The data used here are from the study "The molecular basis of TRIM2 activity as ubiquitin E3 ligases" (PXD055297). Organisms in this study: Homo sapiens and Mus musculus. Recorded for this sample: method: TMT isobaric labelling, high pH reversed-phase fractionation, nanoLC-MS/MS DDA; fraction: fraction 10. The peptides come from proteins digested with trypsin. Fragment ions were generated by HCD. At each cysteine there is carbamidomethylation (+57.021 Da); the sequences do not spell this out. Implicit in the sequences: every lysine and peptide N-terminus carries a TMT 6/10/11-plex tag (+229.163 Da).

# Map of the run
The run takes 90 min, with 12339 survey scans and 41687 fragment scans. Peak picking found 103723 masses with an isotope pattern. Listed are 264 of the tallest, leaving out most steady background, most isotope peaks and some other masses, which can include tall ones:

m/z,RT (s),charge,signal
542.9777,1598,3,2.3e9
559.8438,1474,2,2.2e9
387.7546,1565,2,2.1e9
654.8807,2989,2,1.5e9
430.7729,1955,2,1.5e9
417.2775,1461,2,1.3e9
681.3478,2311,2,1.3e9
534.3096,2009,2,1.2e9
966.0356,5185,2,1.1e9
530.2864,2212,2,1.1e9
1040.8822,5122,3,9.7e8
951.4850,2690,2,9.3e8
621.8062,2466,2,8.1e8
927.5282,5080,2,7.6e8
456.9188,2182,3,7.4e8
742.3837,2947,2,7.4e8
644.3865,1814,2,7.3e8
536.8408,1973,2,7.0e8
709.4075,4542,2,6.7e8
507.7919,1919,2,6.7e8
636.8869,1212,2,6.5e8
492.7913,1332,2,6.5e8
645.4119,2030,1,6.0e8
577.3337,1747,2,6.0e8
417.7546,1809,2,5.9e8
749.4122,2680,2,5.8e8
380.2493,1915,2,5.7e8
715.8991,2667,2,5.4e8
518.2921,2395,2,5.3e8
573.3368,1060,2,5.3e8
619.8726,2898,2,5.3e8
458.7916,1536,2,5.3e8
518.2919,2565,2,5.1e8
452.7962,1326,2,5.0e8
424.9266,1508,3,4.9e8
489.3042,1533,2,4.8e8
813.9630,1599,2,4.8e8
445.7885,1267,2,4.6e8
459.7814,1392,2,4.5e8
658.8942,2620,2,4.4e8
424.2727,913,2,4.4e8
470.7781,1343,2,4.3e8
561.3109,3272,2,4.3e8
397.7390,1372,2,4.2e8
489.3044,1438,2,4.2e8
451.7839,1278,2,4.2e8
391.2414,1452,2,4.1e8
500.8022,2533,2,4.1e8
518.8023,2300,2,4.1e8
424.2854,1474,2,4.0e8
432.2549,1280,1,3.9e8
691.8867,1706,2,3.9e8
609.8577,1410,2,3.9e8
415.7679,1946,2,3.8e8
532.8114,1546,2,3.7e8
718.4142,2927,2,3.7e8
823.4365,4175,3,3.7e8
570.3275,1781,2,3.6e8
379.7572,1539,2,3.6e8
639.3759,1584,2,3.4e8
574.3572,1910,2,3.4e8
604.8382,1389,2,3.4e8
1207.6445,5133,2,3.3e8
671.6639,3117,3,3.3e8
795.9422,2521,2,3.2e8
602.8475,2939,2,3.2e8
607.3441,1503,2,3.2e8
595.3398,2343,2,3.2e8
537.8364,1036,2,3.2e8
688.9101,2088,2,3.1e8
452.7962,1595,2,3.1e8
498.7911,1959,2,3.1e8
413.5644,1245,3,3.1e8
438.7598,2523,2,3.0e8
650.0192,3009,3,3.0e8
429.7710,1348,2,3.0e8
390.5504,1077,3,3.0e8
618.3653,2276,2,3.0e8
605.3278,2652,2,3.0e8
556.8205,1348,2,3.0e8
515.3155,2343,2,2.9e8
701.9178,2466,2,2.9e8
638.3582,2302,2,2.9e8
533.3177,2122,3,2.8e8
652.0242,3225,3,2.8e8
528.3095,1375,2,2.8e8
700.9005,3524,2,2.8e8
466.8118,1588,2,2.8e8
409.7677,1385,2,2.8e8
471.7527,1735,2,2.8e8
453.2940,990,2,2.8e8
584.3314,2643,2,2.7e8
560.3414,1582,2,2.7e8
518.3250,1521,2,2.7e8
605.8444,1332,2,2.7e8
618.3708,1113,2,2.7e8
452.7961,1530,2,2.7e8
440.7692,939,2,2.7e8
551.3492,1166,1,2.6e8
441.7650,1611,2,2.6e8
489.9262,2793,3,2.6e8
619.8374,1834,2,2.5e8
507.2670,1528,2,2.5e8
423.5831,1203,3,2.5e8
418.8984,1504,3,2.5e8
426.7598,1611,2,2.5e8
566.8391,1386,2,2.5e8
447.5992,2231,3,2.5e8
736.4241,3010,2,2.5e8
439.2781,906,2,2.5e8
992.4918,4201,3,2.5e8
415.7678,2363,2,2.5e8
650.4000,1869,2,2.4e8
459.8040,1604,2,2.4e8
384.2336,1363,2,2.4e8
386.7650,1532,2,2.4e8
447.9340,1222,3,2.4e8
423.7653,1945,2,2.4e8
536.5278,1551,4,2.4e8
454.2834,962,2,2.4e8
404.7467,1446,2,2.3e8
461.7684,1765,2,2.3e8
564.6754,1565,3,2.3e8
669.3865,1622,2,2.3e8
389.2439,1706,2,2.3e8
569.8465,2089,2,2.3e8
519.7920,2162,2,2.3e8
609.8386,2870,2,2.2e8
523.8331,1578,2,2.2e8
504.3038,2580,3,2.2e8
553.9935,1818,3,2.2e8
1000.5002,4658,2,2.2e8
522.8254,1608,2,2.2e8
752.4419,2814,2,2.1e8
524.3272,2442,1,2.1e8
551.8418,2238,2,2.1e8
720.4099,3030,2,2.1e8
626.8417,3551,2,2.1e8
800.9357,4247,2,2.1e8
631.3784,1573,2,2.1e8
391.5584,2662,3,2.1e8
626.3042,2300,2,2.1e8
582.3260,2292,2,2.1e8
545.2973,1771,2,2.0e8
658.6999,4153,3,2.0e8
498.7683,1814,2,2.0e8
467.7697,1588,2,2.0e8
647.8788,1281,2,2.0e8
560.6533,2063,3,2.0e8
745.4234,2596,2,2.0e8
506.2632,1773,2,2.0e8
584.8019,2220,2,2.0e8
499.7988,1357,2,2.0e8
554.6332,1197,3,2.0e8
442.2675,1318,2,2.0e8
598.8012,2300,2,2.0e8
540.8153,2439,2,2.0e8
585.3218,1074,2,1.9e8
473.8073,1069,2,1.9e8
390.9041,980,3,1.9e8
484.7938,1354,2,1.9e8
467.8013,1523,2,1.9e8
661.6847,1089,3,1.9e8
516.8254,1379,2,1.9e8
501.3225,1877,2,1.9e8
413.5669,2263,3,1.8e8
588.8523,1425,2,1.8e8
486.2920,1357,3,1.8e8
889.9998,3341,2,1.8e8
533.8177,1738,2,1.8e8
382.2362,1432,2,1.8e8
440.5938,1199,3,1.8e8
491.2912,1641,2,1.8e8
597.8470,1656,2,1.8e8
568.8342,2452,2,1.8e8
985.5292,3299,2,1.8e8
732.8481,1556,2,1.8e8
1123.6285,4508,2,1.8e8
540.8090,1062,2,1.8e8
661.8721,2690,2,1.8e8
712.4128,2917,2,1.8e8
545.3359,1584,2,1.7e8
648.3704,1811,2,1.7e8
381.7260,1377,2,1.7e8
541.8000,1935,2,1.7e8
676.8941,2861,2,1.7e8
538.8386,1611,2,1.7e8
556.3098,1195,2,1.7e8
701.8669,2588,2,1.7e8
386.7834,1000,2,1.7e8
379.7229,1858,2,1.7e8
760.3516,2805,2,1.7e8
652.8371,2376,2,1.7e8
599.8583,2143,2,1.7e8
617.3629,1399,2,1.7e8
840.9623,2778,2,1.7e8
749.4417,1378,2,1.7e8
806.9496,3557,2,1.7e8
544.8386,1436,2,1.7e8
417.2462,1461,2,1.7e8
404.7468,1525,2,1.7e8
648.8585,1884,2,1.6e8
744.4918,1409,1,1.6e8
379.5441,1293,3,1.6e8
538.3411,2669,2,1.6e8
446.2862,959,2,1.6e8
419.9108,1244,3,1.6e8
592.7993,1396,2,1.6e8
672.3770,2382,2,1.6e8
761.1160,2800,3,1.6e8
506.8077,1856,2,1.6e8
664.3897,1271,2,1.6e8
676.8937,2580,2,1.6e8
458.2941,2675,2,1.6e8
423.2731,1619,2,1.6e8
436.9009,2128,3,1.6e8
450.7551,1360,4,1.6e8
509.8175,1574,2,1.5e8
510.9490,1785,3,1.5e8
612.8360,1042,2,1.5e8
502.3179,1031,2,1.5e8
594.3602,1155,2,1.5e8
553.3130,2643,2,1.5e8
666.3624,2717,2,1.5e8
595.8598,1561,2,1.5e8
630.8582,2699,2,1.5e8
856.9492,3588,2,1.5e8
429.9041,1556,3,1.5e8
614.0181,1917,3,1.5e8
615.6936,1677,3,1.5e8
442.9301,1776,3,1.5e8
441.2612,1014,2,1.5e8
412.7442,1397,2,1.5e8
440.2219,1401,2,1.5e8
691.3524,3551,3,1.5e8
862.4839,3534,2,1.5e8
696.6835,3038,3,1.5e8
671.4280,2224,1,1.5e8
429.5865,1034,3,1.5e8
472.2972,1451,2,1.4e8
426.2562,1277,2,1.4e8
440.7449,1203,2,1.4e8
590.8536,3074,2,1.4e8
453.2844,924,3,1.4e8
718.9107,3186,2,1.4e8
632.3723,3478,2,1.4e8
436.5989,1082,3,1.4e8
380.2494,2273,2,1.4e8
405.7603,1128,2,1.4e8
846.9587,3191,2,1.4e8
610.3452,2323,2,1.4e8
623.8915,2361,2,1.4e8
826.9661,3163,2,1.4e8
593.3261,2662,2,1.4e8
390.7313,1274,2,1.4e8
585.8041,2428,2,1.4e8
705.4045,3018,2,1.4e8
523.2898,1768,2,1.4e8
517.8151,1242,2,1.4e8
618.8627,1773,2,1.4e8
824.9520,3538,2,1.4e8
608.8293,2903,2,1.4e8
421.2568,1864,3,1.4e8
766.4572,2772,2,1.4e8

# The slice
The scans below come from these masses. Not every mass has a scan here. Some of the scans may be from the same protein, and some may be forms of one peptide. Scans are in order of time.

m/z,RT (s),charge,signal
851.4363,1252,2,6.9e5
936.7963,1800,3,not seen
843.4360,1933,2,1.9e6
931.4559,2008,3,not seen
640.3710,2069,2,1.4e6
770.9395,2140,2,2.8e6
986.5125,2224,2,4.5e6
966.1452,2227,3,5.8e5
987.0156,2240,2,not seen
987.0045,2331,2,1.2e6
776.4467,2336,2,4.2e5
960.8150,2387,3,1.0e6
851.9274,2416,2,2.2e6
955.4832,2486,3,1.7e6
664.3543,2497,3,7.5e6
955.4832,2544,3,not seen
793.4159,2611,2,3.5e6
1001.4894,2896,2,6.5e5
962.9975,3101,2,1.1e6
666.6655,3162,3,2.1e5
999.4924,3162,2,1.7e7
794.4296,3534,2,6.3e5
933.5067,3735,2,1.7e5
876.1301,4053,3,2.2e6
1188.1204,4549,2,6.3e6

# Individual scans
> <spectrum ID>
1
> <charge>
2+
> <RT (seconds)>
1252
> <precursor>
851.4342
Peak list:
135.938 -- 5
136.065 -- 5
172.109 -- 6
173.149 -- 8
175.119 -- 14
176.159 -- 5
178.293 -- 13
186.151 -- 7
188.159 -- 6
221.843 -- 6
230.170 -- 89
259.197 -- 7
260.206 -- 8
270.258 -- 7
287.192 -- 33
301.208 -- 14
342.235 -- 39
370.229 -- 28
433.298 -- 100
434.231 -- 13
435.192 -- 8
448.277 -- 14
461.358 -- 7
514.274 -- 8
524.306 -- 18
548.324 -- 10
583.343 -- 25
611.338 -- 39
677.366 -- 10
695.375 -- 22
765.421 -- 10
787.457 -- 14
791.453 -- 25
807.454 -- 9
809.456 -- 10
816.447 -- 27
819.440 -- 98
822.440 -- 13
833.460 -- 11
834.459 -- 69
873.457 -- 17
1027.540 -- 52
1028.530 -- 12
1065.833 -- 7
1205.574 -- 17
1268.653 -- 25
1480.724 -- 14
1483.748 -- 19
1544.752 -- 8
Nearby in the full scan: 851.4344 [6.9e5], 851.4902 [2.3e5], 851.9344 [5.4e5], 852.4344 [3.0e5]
Interpreted peaks:
230.170 → cleaved tag
259.197 → a1
287.192 → b1
370.229 → b2-CH4SO
433.298 → y2
434.231 → b2
514.274 → y9++
524.306 → b4-CH4SO
548.324 → y3
611.338 → b5-CH4SO
816.447 → y6
819.440 → parent-CH4SO++
873.457 → y7
1027.540 → y9
1205.574 → b12-CH4SO
1268.653 → y12
Peptide call: GM(ox)PGSPGGPGNDGK, 99%
Protein: Collagen alpha-1(III) chain (Col3a1, P08121)

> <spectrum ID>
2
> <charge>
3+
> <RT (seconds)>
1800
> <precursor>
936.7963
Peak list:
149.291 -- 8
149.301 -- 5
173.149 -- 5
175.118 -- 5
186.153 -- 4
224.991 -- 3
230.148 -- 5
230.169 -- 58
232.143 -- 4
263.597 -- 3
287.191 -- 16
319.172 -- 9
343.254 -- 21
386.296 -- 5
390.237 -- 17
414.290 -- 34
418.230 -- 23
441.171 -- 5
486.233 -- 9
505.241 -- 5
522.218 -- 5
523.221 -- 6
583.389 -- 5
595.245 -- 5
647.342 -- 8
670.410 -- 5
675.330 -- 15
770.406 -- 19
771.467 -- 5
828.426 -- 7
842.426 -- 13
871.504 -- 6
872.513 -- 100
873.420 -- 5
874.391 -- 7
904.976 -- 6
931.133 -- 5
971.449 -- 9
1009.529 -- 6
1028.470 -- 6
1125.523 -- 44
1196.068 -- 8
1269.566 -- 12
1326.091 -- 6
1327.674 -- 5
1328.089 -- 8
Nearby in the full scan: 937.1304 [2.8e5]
Interpreted peaks:
175.118 → y1
230.169 → cleaved tag
232.143 → y2
287.191 → b1
319.172 → y3
390.237 → a2
418.230 → b2
441.171 → internal-PGNDG
486.233 → y10++
675.330 → b5
770.406 → y14++
842.426 → b14++
874.391 → y9
971.449 → y10
1028.470 → y11
1125.523 → y12
1196.068 → y24++
1269.566 → b12
Peptide call: GMP(ox)GSPGGPGNDGKPGPPGSQGESGR, 85% / none of these, 15%
Protein: Collagen alpha-1(III) chain (Col3a1, P08121)

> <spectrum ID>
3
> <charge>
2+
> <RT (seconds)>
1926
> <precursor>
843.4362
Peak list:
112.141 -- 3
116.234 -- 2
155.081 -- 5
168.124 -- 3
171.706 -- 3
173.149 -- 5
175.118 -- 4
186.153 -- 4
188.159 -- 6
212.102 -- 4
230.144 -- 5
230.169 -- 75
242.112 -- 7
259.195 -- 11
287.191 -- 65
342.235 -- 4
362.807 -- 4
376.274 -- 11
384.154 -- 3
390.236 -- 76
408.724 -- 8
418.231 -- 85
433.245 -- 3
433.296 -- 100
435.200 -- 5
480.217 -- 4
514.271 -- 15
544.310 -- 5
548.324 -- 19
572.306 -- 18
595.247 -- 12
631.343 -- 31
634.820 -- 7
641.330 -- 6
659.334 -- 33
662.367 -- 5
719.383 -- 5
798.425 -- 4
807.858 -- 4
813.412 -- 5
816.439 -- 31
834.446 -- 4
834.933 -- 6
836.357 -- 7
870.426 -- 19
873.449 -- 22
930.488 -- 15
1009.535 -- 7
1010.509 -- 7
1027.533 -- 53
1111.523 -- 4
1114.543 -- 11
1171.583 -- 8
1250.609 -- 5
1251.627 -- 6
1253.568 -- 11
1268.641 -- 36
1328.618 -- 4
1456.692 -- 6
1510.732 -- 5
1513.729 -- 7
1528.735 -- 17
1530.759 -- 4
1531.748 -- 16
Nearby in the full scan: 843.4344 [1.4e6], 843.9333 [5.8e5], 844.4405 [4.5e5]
Relative to scan 1, the neutral mass is about 16.00 Da lighter. The peaks in common include scan 1's b1, y2, y3, y6, y7, y9, y9++ and y12. Moved by the same mass: scan 1's b2 to 418.231.
Interpreted peaks:
155.081 → internal-PG
212.102 → internal-PGG
230.169 → cleaved tag
242.112 → internal-PGS
259.195 → a1
287.191 → b1
376.274 → y1
390.236 → a2
418.231 → b2
433.296 → y2
480.217 → internal-PGGPGN
514.271 → y9++
544.310 → a4
548.324 → y3
572.306 → b4
631.343 → a5
634.820 → y12++
641.330 → b5-H2O
659.334 → b5
662.367 → y4
719.383 → y5
798.425 → y6-H2O
813.412 → b7
816.439 → y6
834.933 → parent-NH3++
870.426 → b8
873.449 → y7
930.488 → y8
1009.535 → y9-H2O
1010.509 → y9-NH3
1027.533 → y9
1171.583 → y11
1250.609 → y12-H2O
1251.627 → y12-NH3
1253.568 → b12
1268.641 → y12
Peptide call: GMPGSPGGPGNDGK, 99%
Protein: Collagen alpha-1(III) chain (Col3a1, P08121)

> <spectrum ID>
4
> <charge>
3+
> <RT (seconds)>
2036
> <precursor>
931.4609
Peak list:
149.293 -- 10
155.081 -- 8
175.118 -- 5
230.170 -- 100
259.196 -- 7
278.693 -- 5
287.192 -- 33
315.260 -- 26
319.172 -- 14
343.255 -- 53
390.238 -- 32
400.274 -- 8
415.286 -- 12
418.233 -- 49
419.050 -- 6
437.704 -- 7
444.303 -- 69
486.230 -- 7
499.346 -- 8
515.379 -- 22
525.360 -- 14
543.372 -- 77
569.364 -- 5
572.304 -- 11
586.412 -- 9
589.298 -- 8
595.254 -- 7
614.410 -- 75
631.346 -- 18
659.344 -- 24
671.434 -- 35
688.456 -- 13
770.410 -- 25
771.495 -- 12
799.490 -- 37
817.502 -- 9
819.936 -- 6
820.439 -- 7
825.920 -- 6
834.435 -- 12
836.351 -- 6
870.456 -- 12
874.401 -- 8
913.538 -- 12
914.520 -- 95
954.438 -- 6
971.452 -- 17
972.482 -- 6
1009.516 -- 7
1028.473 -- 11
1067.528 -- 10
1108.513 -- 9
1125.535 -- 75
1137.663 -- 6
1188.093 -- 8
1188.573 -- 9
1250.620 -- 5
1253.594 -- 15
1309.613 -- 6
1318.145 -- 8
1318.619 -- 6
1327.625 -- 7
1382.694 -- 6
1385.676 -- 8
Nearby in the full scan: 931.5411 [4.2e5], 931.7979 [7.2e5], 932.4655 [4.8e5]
Against scan 2, this peptide measures about 16.01 Da lighter. The peaks in common include that scan's y1, y3, y9, y10, y10++, y11, y12 and y14++. Moved by the same mass, divided by the ion's charge: that scan's b14++ to 834.435.
Interpreted peaks:
175.118 → y1
230.170 → cleaved tag
259.196 → a1
287.192 → b1
319.172 → y3
390.238 → a2
418.233 → b2
437.704 → y9++
486.230 → y10++
569.364 → internal-GKPG
572.304 → b4
631.346 → a5
659.344 → b5
770.410 → y14++
825.920 → b14-NH3++
834.435 → b14++
874.401 → y9
954.438 → y10-NH3
971.452 → y10
1028.473 → y11
1067.528 → y21++
1108.513 → y12-NH3
1125.535 → y12
1188.093 → y24++
1253.594 → b12
Peptide call: GMPGSPGGPGNDGKPGPPGSQGESGR, 90%
Protein: Collagen alpha-1(III) chain (Col3a1, P08121)

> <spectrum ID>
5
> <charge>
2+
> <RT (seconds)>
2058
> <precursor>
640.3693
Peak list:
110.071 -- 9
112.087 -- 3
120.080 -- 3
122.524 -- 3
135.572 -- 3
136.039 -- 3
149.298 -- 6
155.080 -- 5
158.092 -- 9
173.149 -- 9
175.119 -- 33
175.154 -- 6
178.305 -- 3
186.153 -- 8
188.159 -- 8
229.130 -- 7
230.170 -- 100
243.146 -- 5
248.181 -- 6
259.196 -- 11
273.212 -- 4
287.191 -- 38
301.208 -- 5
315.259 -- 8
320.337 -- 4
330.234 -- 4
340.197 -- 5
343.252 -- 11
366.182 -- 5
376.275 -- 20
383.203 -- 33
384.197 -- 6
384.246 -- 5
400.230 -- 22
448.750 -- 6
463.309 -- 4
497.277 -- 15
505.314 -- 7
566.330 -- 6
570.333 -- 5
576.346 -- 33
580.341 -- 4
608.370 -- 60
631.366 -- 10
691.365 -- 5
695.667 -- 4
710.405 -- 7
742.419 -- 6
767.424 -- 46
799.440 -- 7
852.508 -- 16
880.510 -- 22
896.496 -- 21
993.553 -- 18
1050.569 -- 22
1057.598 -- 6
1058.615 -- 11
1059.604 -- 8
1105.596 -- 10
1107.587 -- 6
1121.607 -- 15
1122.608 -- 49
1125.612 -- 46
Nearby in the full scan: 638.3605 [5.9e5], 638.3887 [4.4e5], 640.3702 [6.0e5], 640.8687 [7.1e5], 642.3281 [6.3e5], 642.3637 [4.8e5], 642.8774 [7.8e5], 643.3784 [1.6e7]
Interpreted peaks:
112.087 → immonium R-NH3
158.092 → y1-NH3
175.119 → y1
229.130 → y2-NH3
230.170 → cleaved tag
259.196 → a1
287.191 → b1
383.203 → y4-NH3
384.246 → b2
400.230 → y4
448.750 → y10++
497.277 → y11++
570.333 → y6
631.366 → parent-H2O++
710.405 → b6
742.419 → y8
767.424 → b7
799.440 → y9
852.508 → a8
880.510 → b8
896.496 → y10
993.553 → y11
Peptide call: GPPGTAGIPGAR, 99%
Protein: Collagen alpha-1(III) chain (Col3a1, P08121)

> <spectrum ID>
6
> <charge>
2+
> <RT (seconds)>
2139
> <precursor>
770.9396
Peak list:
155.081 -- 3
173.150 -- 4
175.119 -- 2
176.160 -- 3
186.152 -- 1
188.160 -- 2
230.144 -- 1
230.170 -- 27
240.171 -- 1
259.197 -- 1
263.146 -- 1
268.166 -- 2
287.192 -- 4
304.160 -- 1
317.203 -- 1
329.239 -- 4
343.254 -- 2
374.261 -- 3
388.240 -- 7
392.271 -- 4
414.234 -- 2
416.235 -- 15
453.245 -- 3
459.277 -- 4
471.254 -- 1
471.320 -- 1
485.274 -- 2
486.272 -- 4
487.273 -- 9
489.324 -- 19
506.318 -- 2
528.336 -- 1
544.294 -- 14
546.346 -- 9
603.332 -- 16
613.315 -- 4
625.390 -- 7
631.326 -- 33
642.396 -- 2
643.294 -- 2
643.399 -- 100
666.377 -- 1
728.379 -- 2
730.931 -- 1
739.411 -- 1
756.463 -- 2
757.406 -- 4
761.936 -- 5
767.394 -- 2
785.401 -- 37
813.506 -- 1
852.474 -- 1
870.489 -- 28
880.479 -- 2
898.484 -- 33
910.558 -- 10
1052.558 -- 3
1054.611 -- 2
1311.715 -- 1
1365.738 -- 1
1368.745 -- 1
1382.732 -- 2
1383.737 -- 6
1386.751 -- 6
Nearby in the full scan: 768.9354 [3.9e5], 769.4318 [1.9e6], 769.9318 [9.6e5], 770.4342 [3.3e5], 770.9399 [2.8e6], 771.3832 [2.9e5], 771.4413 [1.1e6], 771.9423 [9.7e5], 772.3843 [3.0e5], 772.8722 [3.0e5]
Interpreted peaks:
155.081 → internal-PG
230.170 → cleaved tag
259.197 → a1
268.166 → internal-PGI
287.192 → b1
388.240 → a2
416.235 → b2
459.277 → a3
487.273 → b3
489.324 → y2
528.336 → y3-H2O
544.294 → b4
546.346 → y3
603.332 → a5
613.315 → b5-H2O
625.390 → y4-H2O
631.326 → b5
643.399 → y4
728.379 → b6
757.406 → a7
761.936 → parent-H2O++
767.394 → b7-H2O
785.401 → b7
813.506 → y6
870.489 → a8
880.479 → b8-H2O
898.484 → b8
910.558 → y7
1052.558 → b10
1054.611 → y9
Peptide call: GEAGSPGIPGP(ox)K, 90%
Protein: Collagen alpha-1(III) chain (Col3a1, P08121)

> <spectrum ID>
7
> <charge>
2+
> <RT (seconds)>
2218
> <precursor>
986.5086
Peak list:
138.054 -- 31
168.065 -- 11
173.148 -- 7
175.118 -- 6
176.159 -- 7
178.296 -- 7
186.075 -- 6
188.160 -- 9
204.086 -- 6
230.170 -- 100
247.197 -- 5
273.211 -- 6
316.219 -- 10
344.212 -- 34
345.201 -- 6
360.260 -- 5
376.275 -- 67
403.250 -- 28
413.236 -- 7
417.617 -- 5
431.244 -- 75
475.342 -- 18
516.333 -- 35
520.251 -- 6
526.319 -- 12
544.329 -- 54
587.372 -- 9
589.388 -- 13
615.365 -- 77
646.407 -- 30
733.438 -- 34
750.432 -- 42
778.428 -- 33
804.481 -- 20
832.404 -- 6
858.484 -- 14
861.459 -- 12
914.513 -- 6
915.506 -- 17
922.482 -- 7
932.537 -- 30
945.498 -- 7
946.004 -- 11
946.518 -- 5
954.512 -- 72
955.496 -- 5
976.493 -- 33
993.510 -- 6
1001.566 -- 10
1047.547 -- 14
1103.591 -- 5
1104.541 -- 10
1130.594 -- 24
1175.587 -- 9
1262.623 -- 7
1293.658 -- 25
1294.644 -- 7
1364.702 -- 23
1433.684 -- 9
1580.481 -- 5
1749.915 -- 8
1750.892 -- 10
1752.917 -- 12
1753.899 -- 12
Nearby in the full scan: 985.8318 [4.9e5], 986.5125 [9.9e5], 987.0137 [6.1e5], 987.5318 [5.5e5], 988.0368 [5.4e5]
Interpreted peaks:
230.170 → cleaved tag
316.219 → a1
344.212 → b1
376.275 → y1
403.250 → a2
413.236 → b2-H2O
431.244 → b2
475.342 → y2
516.333 → a3
526.319 → b3-H2O
544.329 → b3
587.372 → a4
589.388 → y3
615.365 → b4
646.407 → y4
733.438 → y5
750.432 → a5
778.428 → b5
804.481 → y6
861.459 → b6-CH4SO
915.506 → y7-NH3
932.537 → y7
954.512 → parent-CH4SO++
976.493 → b7-CH4SO
1130.594 → y9-CH4SO
1175.587 → b9-CH4SO
1262.623 → b10-CH4SO
1293.658 → y10-CH4SO
1364.702 → y11-CH4SO
1433.684 → b12-CH4SO
Peptide call: NSIAYM(ox)DQASGNVK, 99%
Protein: Collagen alpha-1(III) chain (Col3a1, P08121)

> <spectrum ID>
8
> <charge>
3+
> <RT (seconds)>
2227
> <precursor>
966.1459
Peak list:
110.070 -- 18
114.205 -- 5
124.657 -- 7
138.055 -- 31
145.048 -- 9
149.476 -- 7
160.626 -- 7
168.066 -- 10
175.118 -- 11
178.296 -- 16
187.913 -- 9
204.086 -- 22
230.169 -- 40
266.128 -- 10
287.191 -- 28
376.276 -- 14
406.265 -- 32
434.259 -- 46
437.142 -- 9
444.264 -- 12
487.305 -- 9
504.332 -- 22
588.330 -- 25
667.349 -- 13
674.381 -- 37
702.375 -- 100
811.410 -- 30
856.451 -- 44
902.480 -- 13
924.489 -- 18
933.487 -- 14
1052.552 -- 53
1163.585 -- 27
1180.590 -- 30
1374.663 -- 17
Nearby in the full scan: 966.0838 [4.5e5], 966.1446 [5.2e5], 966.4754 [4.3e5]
Interpreted peaks:
110.070 → immonium H
175.118 → y1
230.169 → cleaved tag
287.191 → b1
406.265 → a2
434.259 → b2
588.330 → b4
667.349 → y7
674.381 → a5
702.375 → b5
811.410 → y9
856.451 → b7
924.489 → y10
1052.552 → y12
1163.585 → y13-NH3
1180.590 → y13
1374.663 → y15
Peptide call: GFPGNPGPP(ox)GSP(ox)GAAGHQGAIGSP(ox)GPAGPR, 30% / none of these, 70%
Protein: Collagen alpha-1(III) chain (Col3a1, P08121), if the peptide is right

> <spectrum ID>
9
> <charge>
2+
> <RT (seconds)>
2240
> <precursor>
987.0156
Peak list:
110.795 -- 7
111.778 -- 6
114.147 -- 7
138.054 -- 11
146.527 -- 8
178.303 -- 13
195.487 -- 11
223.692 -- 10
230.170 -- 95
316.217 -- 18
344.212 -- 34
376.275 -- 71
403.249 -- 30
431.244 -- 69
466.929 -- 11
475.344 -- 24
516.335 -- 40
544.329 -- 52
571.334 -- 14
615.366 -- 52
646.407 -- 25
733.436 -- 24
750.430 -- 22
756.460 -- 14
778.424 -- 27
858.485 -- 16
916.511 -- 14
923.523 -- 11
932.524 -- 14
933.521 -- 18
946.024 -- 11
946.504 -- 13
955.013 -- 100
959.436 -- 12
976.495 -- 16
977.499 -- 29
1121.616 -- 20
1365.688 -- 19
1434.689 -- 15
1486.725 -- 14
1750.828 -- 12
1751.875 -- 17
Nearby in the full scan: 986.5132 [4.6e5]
Interpreted peaks:
230.170 → cleaved tag
316.217 → a1
344.212 → b1
376.275 → y1
403.249 → a2
431.244 → b2
475.344 → y2
516.335 → a3
544.329 → b3
615.366 → b4
646.407 → y4
733.436 → y5
750.430 → a5
778.424 → b5
932.524 → y7
933.521 → y7 iso1
976.495 → b7-CH4SO
977.499 → parent-H2O++
Peptide call: NSIAYM(ox)DQASGNVK picked at isotope +1, 99%
Protein: Collagen alpha-1(III) chain (Col3a1, P08121)

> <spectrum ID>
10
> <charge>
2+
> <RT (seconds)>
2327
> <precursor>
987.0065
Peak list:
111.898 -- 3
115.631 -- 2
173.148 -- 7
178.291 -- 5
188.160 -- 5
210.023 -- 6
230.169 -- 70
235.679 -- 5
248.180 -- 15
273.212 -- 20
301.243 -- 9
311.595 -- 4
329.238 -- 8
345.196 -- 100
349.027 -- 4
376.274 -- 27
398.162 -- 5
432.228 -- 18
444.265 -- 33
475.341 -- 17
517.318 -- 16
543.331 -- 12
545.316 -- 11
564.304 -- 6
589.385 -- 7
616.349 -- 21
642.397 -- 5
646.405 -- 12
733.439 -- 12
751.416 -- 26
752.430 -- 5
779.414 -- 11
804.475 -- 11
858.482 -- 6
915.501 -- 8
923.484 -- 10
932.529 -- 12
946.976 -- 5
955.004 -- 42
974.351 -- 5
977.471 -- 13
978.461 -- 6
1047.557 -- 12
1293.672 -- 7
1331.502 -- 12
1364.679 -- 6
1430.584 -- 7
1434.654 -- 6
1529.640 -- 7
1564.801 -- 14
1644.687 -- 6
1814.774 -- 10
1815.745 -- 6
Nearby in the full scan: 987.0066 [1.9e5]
Against scan 7, this peptide measures about 1.00 Da heavier. The peaks in common include scan 7's y1, y2, y3, y4, y5, y6 and y7. Moved by the same mass: that scan's b3 to 545.316, b4 to 616.349, b5 to 779.414.
Interpreted peaks:
230.169 → cleaved tag
345.196 → b1
376.274 → y1
432.228 → b2
475.341 → y2
517.318 → a3
545.316 → b3
589.385 → y3
616.349 → b4
646.405 → y4
733.439 → y5
751.416 → a5
779.414 → b5
804.475 → y6
915.501 → y7-NH3
932.529 → y7
955.004 → parent-CH4SO++
977.471 → b7-CH4SO
1047.557 → y8
Peptide call: N(deam)SIAYM(ox)DQASGNVK, 99%
Protein: Collagen alpha-1(III) chain (Col3a1, P08121)

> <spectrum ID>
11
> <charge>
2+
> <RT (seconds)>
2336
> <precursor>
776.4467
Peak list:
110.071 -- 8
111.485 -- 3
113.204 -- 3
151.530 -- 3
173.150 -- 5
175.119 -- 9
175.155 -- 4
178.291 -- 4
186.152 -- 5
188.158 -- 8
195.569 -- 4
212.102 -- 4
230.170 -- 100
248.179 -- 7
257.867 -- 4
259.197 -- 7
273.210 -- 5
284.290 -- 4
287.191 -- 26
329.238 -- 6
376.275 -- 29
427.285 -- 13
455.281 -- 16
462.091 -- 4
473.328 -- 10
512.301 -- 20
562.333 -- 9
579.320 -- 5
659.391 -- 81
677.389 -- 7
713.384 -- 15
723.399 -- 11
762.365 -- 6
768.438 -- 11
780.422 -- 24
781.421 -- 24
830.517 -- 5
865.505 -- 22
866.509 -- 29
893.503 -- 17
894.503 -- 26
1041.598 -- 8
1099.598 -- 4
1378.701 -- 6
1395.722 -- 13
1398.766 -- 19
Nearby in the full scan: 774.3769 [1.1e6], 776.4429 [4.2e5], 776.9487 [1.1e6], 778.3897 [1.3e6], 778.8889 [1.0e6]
Interpreted peaks:
230.170 → cleaved tag
259.197 → a1
287.191 → b1
376.275 → y1
427.285 → a3
455.281 → b3
512.301 → b4
562.333 → y3
659.391 → y4
723.399 → b6
780.422 → b7
781.421 → b7 iso1
865.505 → a8
893.503 → b8
Peptide call: GPAGPNGIPGEK, 99%
Protein: Collagen alpha-1(III) chain (Col3a1, P08121)

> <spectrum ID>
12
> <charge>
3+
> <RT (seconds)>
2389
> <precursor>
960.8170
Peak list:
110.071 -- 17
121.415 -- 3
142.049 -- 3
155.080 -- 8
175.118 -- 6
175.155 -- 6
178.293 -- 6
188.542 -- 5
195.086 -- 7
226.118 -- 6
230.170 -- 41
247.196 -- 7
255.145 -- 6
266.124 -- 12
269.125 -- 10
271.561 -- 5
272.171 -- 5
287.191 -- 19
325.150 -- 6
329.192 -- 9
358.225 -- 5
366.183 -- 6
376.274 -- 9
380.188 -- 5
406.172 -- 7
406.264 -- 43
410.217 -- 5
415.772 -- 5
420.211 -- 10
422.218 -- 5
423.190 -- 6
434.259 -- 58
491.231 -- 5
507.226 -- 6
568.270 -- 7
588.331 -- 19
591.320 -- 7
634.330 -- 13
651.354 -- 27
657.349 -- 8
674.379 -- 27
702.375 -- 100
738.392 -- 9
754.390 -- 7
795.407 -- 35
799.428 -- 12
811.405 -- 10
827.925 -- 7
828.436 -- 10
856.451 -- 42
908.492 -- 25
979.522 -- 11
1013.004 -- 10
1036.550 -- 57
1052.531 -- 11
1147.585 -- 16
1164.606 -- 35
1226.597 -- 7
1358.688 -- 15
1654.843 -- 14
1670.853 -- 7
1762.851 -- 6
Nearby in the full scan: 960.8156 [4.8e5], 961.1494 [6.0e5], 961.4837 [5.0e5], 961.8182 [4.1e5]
Interpreted peaks:
110.071 → immonium H
155.080 → internal-PG
175.118 → y1
195.086 → internal-GH
226.118 → internal-PGA
230.170 → cleaved tag
255.145 → y2-NH3
266.124 → internal-HQ
269.125 → internal-PGN
272.171 → y2
287.191 → b1
329.192 → y3
406.264 → a2
434.259 → b2
491.231 → internal-PGAAGH
588.331 → b4
634.330 → y7-NH3
651.354 → y7
674.379 → a5
702.375 → b5
738.392 → y8
795.407 → y9
799.428 → b6
827.925 → y19++
856.451 → b7
908.492 → y10
979.522 → y11
1013.004 → y23++
1036.550 → y12
1147.585 → y13-NH3
1164.606 → y13
1226.597 → b11
1358.688 → y15
1654.843 → y19
Peptide call: GFPGNPGP(ox)P(ox)GSPGAAGHQGAIGSPGPAGPR, 70% / none of these, 30%
Protein: Collagen alpha-1(III) chain (Col3a1, P08121), if the peptide is right

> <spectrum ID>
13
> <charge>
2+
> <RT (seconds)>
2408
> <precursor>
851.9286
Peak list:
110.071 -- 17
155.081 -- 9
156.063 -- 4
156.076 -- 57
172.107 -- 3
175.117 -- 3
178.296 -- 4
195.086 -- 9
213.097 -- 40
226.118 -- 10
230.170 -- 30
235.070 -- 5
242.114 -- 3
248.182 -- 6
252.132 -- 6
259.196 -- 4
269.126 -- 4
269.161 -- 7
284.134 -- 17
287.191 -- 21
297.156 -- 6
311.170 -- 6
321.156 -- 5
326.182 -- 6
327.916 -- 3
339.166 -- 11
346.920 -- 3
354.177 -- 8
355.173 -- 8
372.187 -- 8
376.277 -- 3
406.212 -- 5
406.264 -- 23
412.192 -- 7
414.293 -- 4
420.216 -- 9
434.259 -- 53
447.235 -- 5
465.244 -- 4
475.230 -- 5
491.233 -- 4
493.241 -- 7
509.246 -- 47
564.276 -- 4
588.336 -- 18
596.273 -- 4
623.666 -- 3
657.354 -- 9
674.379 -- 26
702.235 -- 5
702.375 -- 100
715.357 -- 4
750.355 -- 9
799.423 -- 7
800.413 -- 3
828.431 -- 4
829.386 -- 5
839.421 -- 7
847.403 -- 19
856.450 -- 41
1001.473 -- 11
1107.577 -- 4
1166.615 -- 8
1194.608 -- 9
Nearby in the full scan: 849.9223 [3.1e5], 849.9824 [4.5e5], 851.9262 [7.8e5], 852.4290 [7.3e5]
Interpreted peaks:
110.071 → immonium H
155.081 → internal-PG
156.076 → y1
195.086 → y2-H2O
213.097 → y2
226.118 → internal-PGA
230.170 → cleaved tag
242.114 → internal-PGS
252.132 → internal-PGP
259.196 → a1
269.126 → internal-PGN
284.134 → y3
287.191 → b1
297.156 → internal-PGAA
339.166 → internal-PPGS
354.177 → internal-PGAAG
355.173 → y4
406.264 → a2
412.192 → y5
434.259 → b2
493.241 → internal-PGPPGS
509.246 → y6
588.336 → b4
596.273 → y7
674.379 → a5
702.375 → b5
750.355 → y9
799.423 → b6
829.386 → y10-H2O
839.421 → b7-NH3
847.403 → y10
856.450 → b7
1001.473 → y12
1107.577 → b10
1166.615 → a11
1194.608 → b11
Peptide call: GFPGNPGPPGSPGAAGH, 99%
Protein: Collagen alpha-1(III) chain (Col3a1, P08121)

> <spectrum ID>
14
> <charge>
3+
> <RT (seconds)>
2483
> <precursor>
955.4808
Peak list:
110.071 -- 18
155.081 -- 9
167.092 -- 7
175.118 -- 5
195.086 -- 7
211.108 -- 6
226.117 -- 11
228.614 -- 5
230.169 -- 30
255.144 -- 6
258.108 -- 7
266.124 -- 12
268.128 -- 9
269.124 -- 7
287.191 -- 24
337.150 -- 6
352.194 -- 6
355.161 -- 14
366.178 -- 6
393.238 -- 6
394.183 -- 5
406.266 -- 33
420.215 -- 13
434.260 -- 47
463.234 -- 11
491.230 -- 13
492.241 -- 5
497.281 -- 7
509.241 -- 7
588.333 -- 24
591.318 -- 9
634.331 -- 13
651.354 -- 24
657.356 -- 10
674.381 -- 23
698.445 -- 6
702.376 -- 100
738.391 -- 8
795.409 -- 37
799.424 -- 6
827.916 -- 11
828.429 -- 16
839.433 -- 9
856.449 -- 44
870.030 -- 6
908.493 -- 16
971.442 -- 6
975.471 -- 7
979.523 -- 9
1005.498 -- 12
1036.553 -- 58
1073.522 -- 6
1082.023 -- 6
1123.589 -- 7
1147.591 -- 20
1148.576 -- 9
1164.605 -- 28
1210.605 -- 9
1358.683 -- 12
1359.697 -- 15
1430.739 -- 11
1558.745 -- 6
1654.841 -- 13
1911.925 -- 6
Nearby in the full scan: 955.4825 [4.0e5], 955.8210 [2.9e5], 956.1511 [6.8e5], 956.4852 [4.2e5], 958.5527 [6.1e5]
Against scan 13, this peptide measures about 1161.58 Da heavier. The peaks in common include that scan's b1, b2, b4, b5, b6 and b7. Moved by the same mass: scan 13's y9 to 1911.925 (y22 here).
Interpreted peaks:
110.071 → immonium H
155.081 → internal-PG
167.092 → internal-GH-CO
175.118 → y1
195.086 → internal-GH
211.108 → internal-PP(ox)
226.117 → internal-PGA
230.169 → cleaved tag
255.144 → y2-NH3
258.108 → internal-P(ox)GS
266.124 → internal-HQ
268.128 → internal-GPP(ox)
269.124 → internal-PGN
287.191 → b1
355.161 → internal-PP(ox)GS
366.178 → internal-PGNP
394.183 → internal-AGHQ
406.266 → a2
434.260 → b2
497.281 → y5
588.333 → b4
634.331 → y7-NH3
651.354 → y7
674.381 → a5
702.376 → b5
738.391 → y8
795.409 → y9
799.424 → b6
827.916 → y19++
839.433 → b7-NH3
856.449 → b7
908.493 → y10
979.523 → y11
1036.553 → y12
1073.522 → y25-NH3++
1082.023 → y25++
1147.591 → y13-NH3
1164.605 → y13
1210.605 → b11
1358.683 → y15
1359.697 → y15 iso1
1654.841 → y19
1911.925 → y22
Peptide call: GFPGNPGPP(ox)GSPGAAGHQGAIGSPGPAGPR, 70% / none of these, 30%
Protein: Collagen alpha-1(III) chain (Col3a1, P08121), if the peptide is right

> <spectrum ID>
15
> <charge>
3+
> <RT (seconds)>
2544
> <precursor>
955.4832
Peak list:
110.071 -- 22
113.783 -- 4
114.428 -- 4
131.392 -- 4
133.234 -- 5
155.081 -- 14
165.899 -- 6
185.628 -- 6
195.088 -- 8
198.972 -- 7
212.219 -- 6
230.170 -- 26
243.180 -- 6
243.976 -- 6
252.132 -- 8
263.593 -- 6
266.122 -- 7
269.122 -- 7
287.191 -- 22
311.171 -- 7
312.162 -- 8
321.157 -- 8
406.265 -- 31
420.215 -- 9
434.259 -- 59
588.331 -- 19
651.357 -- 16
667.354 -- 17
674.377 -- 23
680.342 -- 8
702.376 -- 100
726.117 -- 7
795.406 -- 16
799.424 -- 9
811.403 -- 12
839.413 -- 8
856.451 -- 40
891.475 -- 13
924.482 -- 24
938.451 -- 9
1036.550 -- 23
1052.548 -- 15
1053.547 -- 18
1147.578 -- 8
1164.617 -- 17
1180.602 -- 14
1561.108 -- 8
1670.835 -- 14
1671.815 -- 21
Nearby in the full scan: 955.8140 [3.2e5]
Interpreted peaks:
110.071 → immonium H
155.081 → internal-PG
195.088 → internal-GH
230.170 → cleaved tag
252.132 → internal-PGP
266.122 → internal-HQ
269.122 → internal-PGN
287.191 → b1
312.162 → y3-NH3
406.265 → a2
434.259 → b2
588.331 → b4
667.354 → y7
674.377 → a5
702.376 → b5
799.424 → b6
811.403 → y9
839.413 → b7-NH3
856.451 → b7
924.482 → y10
1052.548 → y12
1053.547 → y12 iso1
1180.602 → y13
1670.835 → y19
Peptide call: GFPGNPGPPGSPGAAGHQGAIGSP(ox)GPAGPR, 20% / GFPGNPGPPGSP(ox)GAAGHQGAIGSPGPAGPR, 10% / none of these, 70%
These differ only in where the modification sits.
Protein: Collagen alpha-1(III) chain (Col3a1, P08121), if the peptide is right

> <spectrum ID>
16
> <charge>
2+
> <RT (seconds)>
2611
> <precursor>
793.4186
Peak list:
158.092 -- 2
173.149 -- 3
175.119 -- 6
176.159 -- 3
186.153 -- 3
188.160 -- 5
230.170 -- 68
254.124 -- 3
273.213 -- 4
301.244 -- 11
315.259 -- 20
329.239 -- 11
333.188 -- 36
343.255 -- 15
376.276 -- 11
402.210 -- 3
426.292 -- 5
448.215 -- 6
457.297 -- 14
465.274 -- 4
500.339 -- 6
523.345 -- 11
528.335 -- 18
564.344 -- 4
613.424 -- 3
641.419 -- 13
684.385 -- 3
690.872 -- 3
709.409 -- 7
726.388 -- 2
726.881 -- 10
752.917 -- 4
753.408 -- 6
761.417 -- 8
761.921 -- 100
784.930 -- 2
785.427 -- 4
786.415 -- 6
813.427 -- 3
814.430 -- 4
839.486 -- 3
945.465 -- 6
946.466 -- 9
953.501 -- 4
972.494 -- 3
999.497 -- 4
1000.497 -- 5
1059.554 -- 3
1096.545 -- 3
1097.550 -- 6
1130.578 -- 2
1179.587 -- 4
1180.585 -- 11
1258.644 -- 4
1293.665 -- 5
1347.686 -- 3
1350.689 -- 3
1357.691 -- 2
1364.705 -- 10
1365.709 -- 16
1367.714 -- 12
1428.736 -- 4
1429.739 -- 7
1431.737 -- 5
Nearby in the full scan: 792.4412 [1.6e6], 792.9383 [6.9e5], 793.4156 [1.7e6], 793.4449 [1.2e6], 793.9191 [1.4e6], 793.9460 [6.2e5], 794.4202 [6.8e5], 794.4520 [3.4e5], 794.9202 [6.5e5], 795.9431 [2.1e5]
Interpreted peaks:
230.170 → cleaved tag
315.259 → a1
343.255 → b1
376.276 → y1
426.292 → b2-CH4SO
523.345 → y2
684.385 → b5-CH4SO
709.409 → y4
761.417 → parent-CH4SO++
813.427 → b6-CH4SO
999.497 → b8-CH4SO
1000.497 → b8-CH4SO iso1
1096.545 → y8
1179.587 → y9-CH4SO
Peptide call: LM(ox)GSNEGEFK, 90%
Protein: Collagen alpha-1(III) chain (Col3a1, P08121)

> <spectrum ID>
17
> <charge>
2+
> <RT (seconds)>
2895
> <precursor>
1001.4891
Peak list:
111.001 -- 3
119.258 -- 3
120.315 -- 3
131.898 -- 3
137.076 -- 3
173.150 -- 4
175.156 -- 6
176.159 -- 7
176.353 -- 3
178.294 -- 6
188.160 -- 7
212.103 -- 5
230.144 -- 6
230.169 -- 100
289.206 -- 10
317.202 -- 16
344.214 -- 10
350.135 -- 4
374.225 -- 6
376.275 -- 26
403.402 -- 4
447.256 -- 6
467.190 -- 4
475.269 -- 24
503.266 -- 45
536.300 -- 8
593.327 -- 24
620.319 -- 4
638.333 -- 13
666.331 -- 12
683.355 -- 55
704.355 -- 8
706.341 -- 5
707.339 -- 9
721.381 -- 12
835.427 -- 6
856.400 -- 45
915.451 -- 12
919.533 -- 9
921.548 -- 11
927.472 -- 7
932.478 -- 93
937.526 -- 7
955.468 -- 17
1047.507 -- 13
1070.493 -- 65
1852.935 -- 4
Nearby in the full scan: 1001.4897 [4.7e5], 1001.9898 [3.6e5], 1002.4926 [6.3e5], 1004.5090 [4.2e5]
Interpreted peaks:
212.103 → internal-PN
230.169 → cleaved tag
289.206 → a1
317.202 → b1
350.135 → internal-GEY
374.225 → b2
376.275 → y1
475.269 → a3
503.266 → b3
536.300 → y2
593.327 → y3
638.333 → a4
666.331 → b4
704.355 → y4-NH3
721.381 → y4
835.427 → y5
856.400 → b5
915.451 → y6-NH3
927.472 → a6
932.478 → y6
955.468 → b6
1047.507 → y7
1070.493 → b7
Peptide call: SGEYW(kyn)VDPNQGCK, 90%
Protein: Collagen alpha-1(III) chain (Col3a1, P08121)

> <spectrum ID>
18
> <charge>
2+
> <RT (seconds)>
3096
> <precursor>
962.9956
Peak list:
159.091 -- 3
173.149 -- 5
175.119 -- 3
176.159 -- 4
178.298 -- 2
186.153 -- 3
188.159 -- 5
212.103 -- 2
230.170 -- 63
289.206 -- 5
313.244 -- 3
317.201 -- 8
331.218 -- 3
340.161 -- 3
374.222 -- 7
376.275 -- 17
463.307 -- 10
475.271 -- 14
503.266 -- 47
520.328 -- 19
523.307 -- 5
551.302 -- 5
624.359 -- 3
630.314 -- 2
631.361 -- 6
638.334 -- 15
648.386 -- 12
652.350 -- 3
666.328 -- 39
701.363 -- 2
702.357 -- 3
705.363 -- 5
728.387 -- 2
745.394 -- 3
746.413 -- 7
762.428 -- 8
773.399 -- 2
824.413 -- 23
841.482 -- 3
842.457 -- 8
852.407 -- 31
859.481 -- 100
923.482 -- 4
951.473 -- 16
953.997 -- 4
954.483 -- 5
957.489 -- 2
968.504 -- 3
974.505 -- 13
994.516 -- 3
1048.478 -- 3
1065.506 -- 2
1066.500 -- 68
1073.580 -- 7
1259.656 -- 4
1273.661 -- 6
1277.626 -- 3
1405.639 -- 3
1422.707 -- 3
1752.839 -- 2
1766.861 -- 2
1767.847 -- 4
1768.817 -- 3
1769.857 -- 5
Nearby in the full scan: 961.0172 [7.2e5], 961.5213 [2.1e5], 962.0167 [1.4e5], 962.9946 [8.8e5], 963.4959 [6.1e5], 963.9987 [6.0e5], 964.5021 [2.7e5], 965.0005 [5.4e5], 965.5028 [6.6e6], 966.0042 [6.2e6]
Interpreted peaks:
159.091 → immonium W
212.103 → internal-PN
230.170 → cleaved tag
289.206 → a1
317.201 → b1
340.161 → internal-PNQ
374.222 → b2
376.275 → y1
463.307 → y2
475.271 → a3
503.266 → b3
520.328 → y3
631.361 → y4-NH3
638.334 → a4
648.386 → y4
666.328 → b4
762.428 → y5
824.413 → a5
842.457 → y6-NH3
852.407 → b5
859.481 → y6
923.482 → a6
951.473 → b6
954.483 → parent-NH3++
957.489 → y7-NH3
974.505 → y7
1066.500 → b7
1073.580 → y8
1259.656 → y9
1422.707 → y10
Peptide call: SGEYWVDPNQGSK, 99%
Protein: a variant or close relative of Collagen alpha-1(III) chain (Col3a1, P08121)

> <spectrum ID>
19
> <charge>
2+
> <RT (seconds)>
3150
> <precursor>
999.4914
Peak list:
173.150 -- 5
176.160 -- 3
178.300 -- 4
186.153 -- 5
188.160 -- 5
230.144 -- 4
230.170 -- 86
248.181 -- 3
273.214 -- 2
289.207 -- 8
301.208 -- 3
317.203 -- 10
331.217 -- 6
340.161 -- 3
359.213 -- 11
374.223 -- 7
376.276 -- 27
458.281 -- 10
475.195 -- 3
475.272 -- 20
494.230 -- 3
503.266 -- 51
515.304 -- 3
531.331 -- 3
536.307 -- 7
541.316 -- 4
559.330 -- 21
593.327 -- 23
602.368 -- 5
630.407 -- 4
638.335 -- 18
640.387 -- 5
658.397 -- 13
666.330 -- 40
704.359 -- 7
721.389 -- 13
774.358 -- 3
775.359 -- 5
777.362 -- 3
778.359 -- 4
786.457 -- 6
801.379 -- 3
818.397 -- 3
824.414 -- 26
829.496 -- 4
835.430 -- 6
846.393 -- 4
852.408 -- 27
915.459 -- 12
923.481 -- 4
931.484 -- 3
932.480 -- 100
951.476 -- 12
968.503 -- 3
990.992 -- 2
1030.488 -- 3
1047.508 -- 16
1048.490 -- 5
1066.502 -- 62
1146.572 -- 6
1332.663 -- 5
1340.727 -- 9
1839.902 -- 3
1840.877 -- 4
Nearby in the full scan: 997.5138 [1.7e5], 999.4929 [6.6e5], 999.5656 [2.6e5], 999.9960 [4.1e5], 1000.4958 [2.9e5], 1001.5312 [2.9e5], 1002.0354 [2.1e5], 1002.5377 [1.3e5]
Relative to scan 17, the neutral mass is about 4.00 Da lighter. Shared peaks include scan 17's b4, y1, y2, y3, y4, y5, y6 and y7. Shifted by that mass: scan 17's b5 to 852.408, b6 to 951.476, b7 to 1066.502.
Interpreted peaks:
230.170 → cleaved tag
289.207 → a1
317.203 → b1
340.161 → internal-PNQ
374.223 → b2
376.276 → y1
475.272 → a3
503.266 → b3
536.307 → y2
593.327 → y3
638.335 → a4
666.330 → b4
704.359 → y4-NH3
721.389 → y4
818.397 → y5-NH3
824.414 → a5
835.430 → y5
852.408 → b5
915.459 → y6-NH3
923.481 → a6
932.480 → y6
951.476 → b6
1030.488 → y7-NH3
1047.508 → y7
1048.490 → b7-H2O
1066.502 → b7
1146.572 → y8
1332.663 → y9
Peptide call: SGEYWVDPNQGCK, 99%
Protein: Collagen alpha-1(III) chain (Col3a1, P08121)

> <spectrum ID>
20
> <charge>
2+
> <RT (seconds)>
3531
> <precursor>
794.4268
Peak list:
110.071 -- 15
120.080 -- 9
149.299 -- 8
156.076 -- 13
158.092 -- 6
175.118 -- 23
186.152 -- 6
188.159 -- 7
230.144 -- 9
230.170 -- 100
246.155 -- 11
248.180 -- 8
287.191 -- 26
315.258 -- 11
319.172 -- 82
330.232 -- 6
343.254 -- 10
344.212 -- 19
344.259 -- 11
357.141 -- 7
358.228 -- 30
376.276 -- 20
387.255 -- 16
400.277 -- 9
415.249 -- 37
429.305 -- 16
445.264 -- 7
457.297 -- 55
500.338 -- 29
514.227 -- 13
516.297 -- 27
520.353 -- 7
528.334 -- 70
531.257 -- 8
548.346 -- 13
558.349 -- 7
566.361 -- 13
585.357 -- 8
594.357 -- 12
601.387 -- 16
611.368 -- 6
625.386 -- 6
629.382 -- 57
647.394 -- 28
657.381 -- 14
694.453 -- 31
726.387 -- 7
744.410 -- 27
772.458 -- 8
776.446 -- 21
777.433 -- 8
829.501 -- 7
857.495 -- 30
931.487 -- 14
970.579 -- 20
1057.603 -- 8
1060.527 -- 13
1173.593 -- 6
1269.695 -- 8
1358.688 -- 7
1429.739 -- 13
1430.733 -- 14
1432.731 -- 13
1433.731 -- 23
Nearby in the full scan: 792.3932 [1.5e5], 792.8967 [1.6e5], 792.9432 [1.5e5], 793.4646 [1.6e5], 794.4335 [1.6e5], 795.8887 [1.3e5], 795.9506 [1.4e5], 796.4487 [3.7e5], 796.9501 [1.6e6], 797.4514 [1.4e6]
Interpreted peaks:
158.092 → y1-NH3
175.118 → y1
230.170 → cleaved tag
287.191 → b1
319.172 → y3
357.141 → internal-SPDG
387.255 → a2
415.249 → b2
500.338 → a3
514.227 → y5-NH3
528.334 → b3
531.257 → y5
629.382 → a4
657.381 → b4
726.387 → b5-H2O
744.410 → b5
829.501 → a6
857.495 → b6
931.487 → y9
970.579 → b7
1057.603 → b8
1060.527 → y10
1173.593 → y11
1269.695 → b10
Peptide call: GQIESLISPDGSR, 99%
Protein: Collagen alpha-1(III) chain (Col3a1, P08121)

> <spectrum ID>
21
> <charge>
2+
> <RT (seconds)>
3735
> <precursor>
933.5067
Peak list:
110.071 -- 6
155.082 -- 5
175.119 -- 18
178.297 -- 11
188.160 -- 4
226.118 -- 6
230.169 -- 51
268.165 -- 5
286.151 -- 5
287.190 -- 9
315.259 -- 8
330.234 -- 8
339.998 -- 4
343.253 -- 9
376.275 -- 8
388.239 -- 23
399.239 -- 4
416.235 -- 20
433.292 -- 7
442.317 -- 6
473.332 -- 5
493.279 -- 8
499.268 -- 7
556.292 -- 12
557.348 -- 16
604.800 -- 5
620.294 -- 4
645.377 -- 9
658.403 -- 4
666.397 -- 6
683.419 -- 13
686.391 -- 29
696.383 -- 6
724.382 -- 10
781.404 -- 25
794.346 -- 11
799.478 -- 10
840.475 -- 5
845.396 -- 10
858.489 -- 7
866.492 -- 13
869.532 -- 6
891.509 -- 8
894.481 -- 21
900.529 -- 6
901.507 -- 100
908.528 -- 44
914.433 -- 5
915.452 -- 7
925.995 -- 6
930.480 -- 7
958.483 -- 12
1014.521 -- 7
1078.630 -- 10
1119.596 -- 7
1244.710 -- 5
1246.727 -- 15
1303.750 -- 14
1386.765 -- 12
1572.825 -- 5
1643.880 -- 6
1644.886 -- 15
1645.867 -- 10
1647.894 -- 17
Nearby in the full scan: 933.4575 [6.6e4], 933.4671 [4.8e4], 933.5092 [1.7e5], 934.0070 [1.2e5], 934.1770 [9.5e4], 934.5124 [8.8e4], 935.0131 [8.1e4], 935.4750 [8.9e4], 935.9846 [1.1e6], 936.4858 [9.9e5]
Interpreted peaks:
175.119 → y1
226.118 → internal-GPA
230.169 → cleaved tag
268.165 → internal-GIP
286.151 → y3-NH3
287.190 → b1
388.239 → a2
399.239 → y4-NH3
416.235 → b2
493.279 → internal-PAGIPG
499.268 → b3-CH4SO
556.292 → b4-CH4SO
620.294 → b4
666.397 → y7-NH3
683.419 → y7
724.382 → b6-CH4SO
781.404 → y17-H2O++
845.396 → b7
891.509 → y10-NH3
894.481 → b8-CH4SO
901.507 → parent-CH4SO++
908.528 → y10
958.483 → b8
1078.630 → y12
1119.596 → b11-CH4SO
1246.727 → y14
1303.750 → y15
Peptide call: GEM(ox)GPAGIPGAPGLIGAR, 99%
Protein: Collagen alpha-1(III) chain (Col3a1, P08121)

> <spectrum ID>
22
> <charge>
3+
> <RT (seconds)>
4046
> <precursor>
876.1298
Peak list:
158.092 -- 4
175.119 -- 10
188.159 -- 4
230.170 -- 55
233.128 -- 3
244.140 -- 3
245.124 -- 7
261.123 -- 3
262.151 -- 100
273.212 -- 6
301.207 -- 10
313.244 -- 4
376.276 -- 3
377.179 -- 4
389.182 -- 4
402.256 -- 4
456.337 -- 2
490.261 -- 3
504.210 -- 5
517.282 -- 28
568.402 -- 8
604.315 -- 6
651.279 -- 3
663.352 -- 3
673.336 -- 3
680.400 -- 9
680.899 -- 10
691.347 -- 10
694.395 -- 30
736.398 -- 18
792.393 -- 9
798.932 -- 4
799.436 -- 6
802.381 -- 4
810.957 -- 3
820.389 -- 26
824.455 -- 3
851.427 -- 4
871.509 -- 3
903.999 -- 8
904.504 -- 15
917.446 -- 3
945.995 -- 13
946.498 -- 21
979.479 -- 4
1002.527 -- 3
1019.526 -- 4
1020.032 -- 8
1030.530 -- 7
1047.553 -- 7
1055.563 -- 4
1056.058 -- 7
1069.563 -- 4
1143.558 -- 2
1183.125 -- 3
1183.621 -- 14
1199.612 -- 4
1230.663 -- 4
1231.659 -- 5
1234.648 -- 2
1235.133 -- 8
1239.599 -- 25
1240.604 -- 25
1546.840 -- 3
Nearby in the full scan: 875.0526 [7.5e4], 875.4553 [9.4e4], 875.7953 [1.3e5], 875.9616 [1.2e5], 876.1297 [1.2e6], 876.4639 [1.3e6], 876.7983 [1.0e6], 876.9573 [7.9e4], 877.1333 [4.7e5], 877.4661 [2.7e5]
Interpreted peaks:
158.092 → y1-NH3
175.119 → y1
230.170 → cleaved tag
233.128 → internal-PY-CO
244.140 → y2-H2O
245.124 → y2-NH3
261.123 → internal-PY
262.151 → y2
273.212 → a1
301.207 → b1
377.179 → y3
389.182 → internal-PYQ
402.256 → b2
490.261 → y4
504.210 → internal-PYQD
517.282 → b3
568.402 → internal-PLK
604.315 → b4
651.279 → internal-PYQDF
663.352 → a5
673.336 → b5-H2O
691.347 → b5
694.395 → b9++
736.398 → y6
792.393 → a6
798.932 → y11++
799.436 → y11++ iso1
802.381 → b6-H2O
820.389 → b6
824.455 → b11++
851.427 → y7
903.999 → y13++
904.504 → y13++ iso1
917.446 → b7
945.995 → b13++
946.498 → b13++ iso1
979.479 → y8
1002.527 → a8
1019.526 → b14++
1020.032 → b14++ iso1
1030.530 → b8
1055.563 → y16++
1056.058 → y16++ iso1
1183.125 → b17++
1239.599 → y10
1240.604 → y10 iso1
Peptide call: ATDSSEPLKPYQDFVIDSR, 99%
Protein: CCA tRNA nucleotidyltransferase 1, mitochondrial (Trnt1, Q8K1J6)

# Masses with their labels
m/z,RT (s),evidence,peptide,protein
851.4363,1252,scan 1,GM(ox)PGSPGGPGNDGK,Col3a1
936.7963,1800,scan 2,GMP(ox)GSPGGPGNDGKPGPPGSQGESGR,Col3a1
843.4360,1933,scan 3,GMPGSPGGPGNDGK,Col3a1
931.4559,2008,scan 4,GMPGSPGGPGNDGKPGPPGSQGESGR,Col3a1
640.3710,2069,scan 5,GPPGTAGIPGAR,Col3a1
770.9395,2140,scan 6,GEAGSPGIPGP(ox)K,Col3a1
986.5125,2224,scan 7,NSIAYM(ox)DQASGNVK,Col3a1
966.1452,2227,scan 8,GFPGNPGPP(ox)GSP(ox)GAAGHQGAIGSP(ox)GPAGPR (only a guess),"Col3a1, if the peptide is right"
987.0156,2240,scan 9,NSIAYM(ox)DQASGNVK picked at isotope +1,Col3a1
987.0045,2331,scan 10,N(deam)SIAYM(ox)DQASGNVK,Col3a1
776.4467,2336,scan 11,GPAGPNGIPGEK,Col3a1
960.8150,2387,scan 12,GFPGNPGP(ox)P(ox)GSPGAAGHQGAIGSPGPAGPR (uncertain),"Col3a1, if the peptide is right"
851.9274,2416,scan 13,GFPGNPGPPGSPGAAGH,Col3a1
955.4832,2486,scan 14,GFPGNPGPP(ox)GSPGAAGHQGAIGSPGPAGPR (uncertain),"Col3a1, if the peptide is right"
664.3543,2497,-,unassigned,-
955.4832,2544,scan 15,GFPGNPGPPGSPGAAGHQGAIGSP(ox)GPAGPR (only a guess),"Col3a1, if the peptide is right"
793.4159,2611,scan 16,LM(ox)GSNEGEFK,Col3a1
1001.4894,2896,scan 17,SGEYW(kyn)VDPNQGCK,Col3a1
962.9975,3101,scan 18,SGEYWVDPNQGSK,a variant or close relative of Col3a1
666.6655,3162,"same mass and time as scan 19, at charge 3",SGEYWVDPNQGCK,Col3a1
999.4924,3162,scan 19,SGEYWVDPNQGCK,Col3a1
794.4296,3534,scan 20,GQIESLISPDGSR,Col3a1
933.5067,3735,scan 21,GEM(ox)GPAGIPGAPGLIGAR,Col3a1
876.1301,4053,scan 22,ATDSSEPLKPYQDFVIDSR,Trnt1
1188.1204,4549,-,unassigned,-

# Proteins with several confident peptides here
- Scans 1, 2, 3, 4, 5, 6, 7, 9, 10, 11, 13, 16, 17, 18, 19, 20 and 21: 12 peptides of Collagen alpha-1(III) chain (Col3a1, P08121) or of its close relatives. Scans 8, 12, 14 and 15 may belong here too.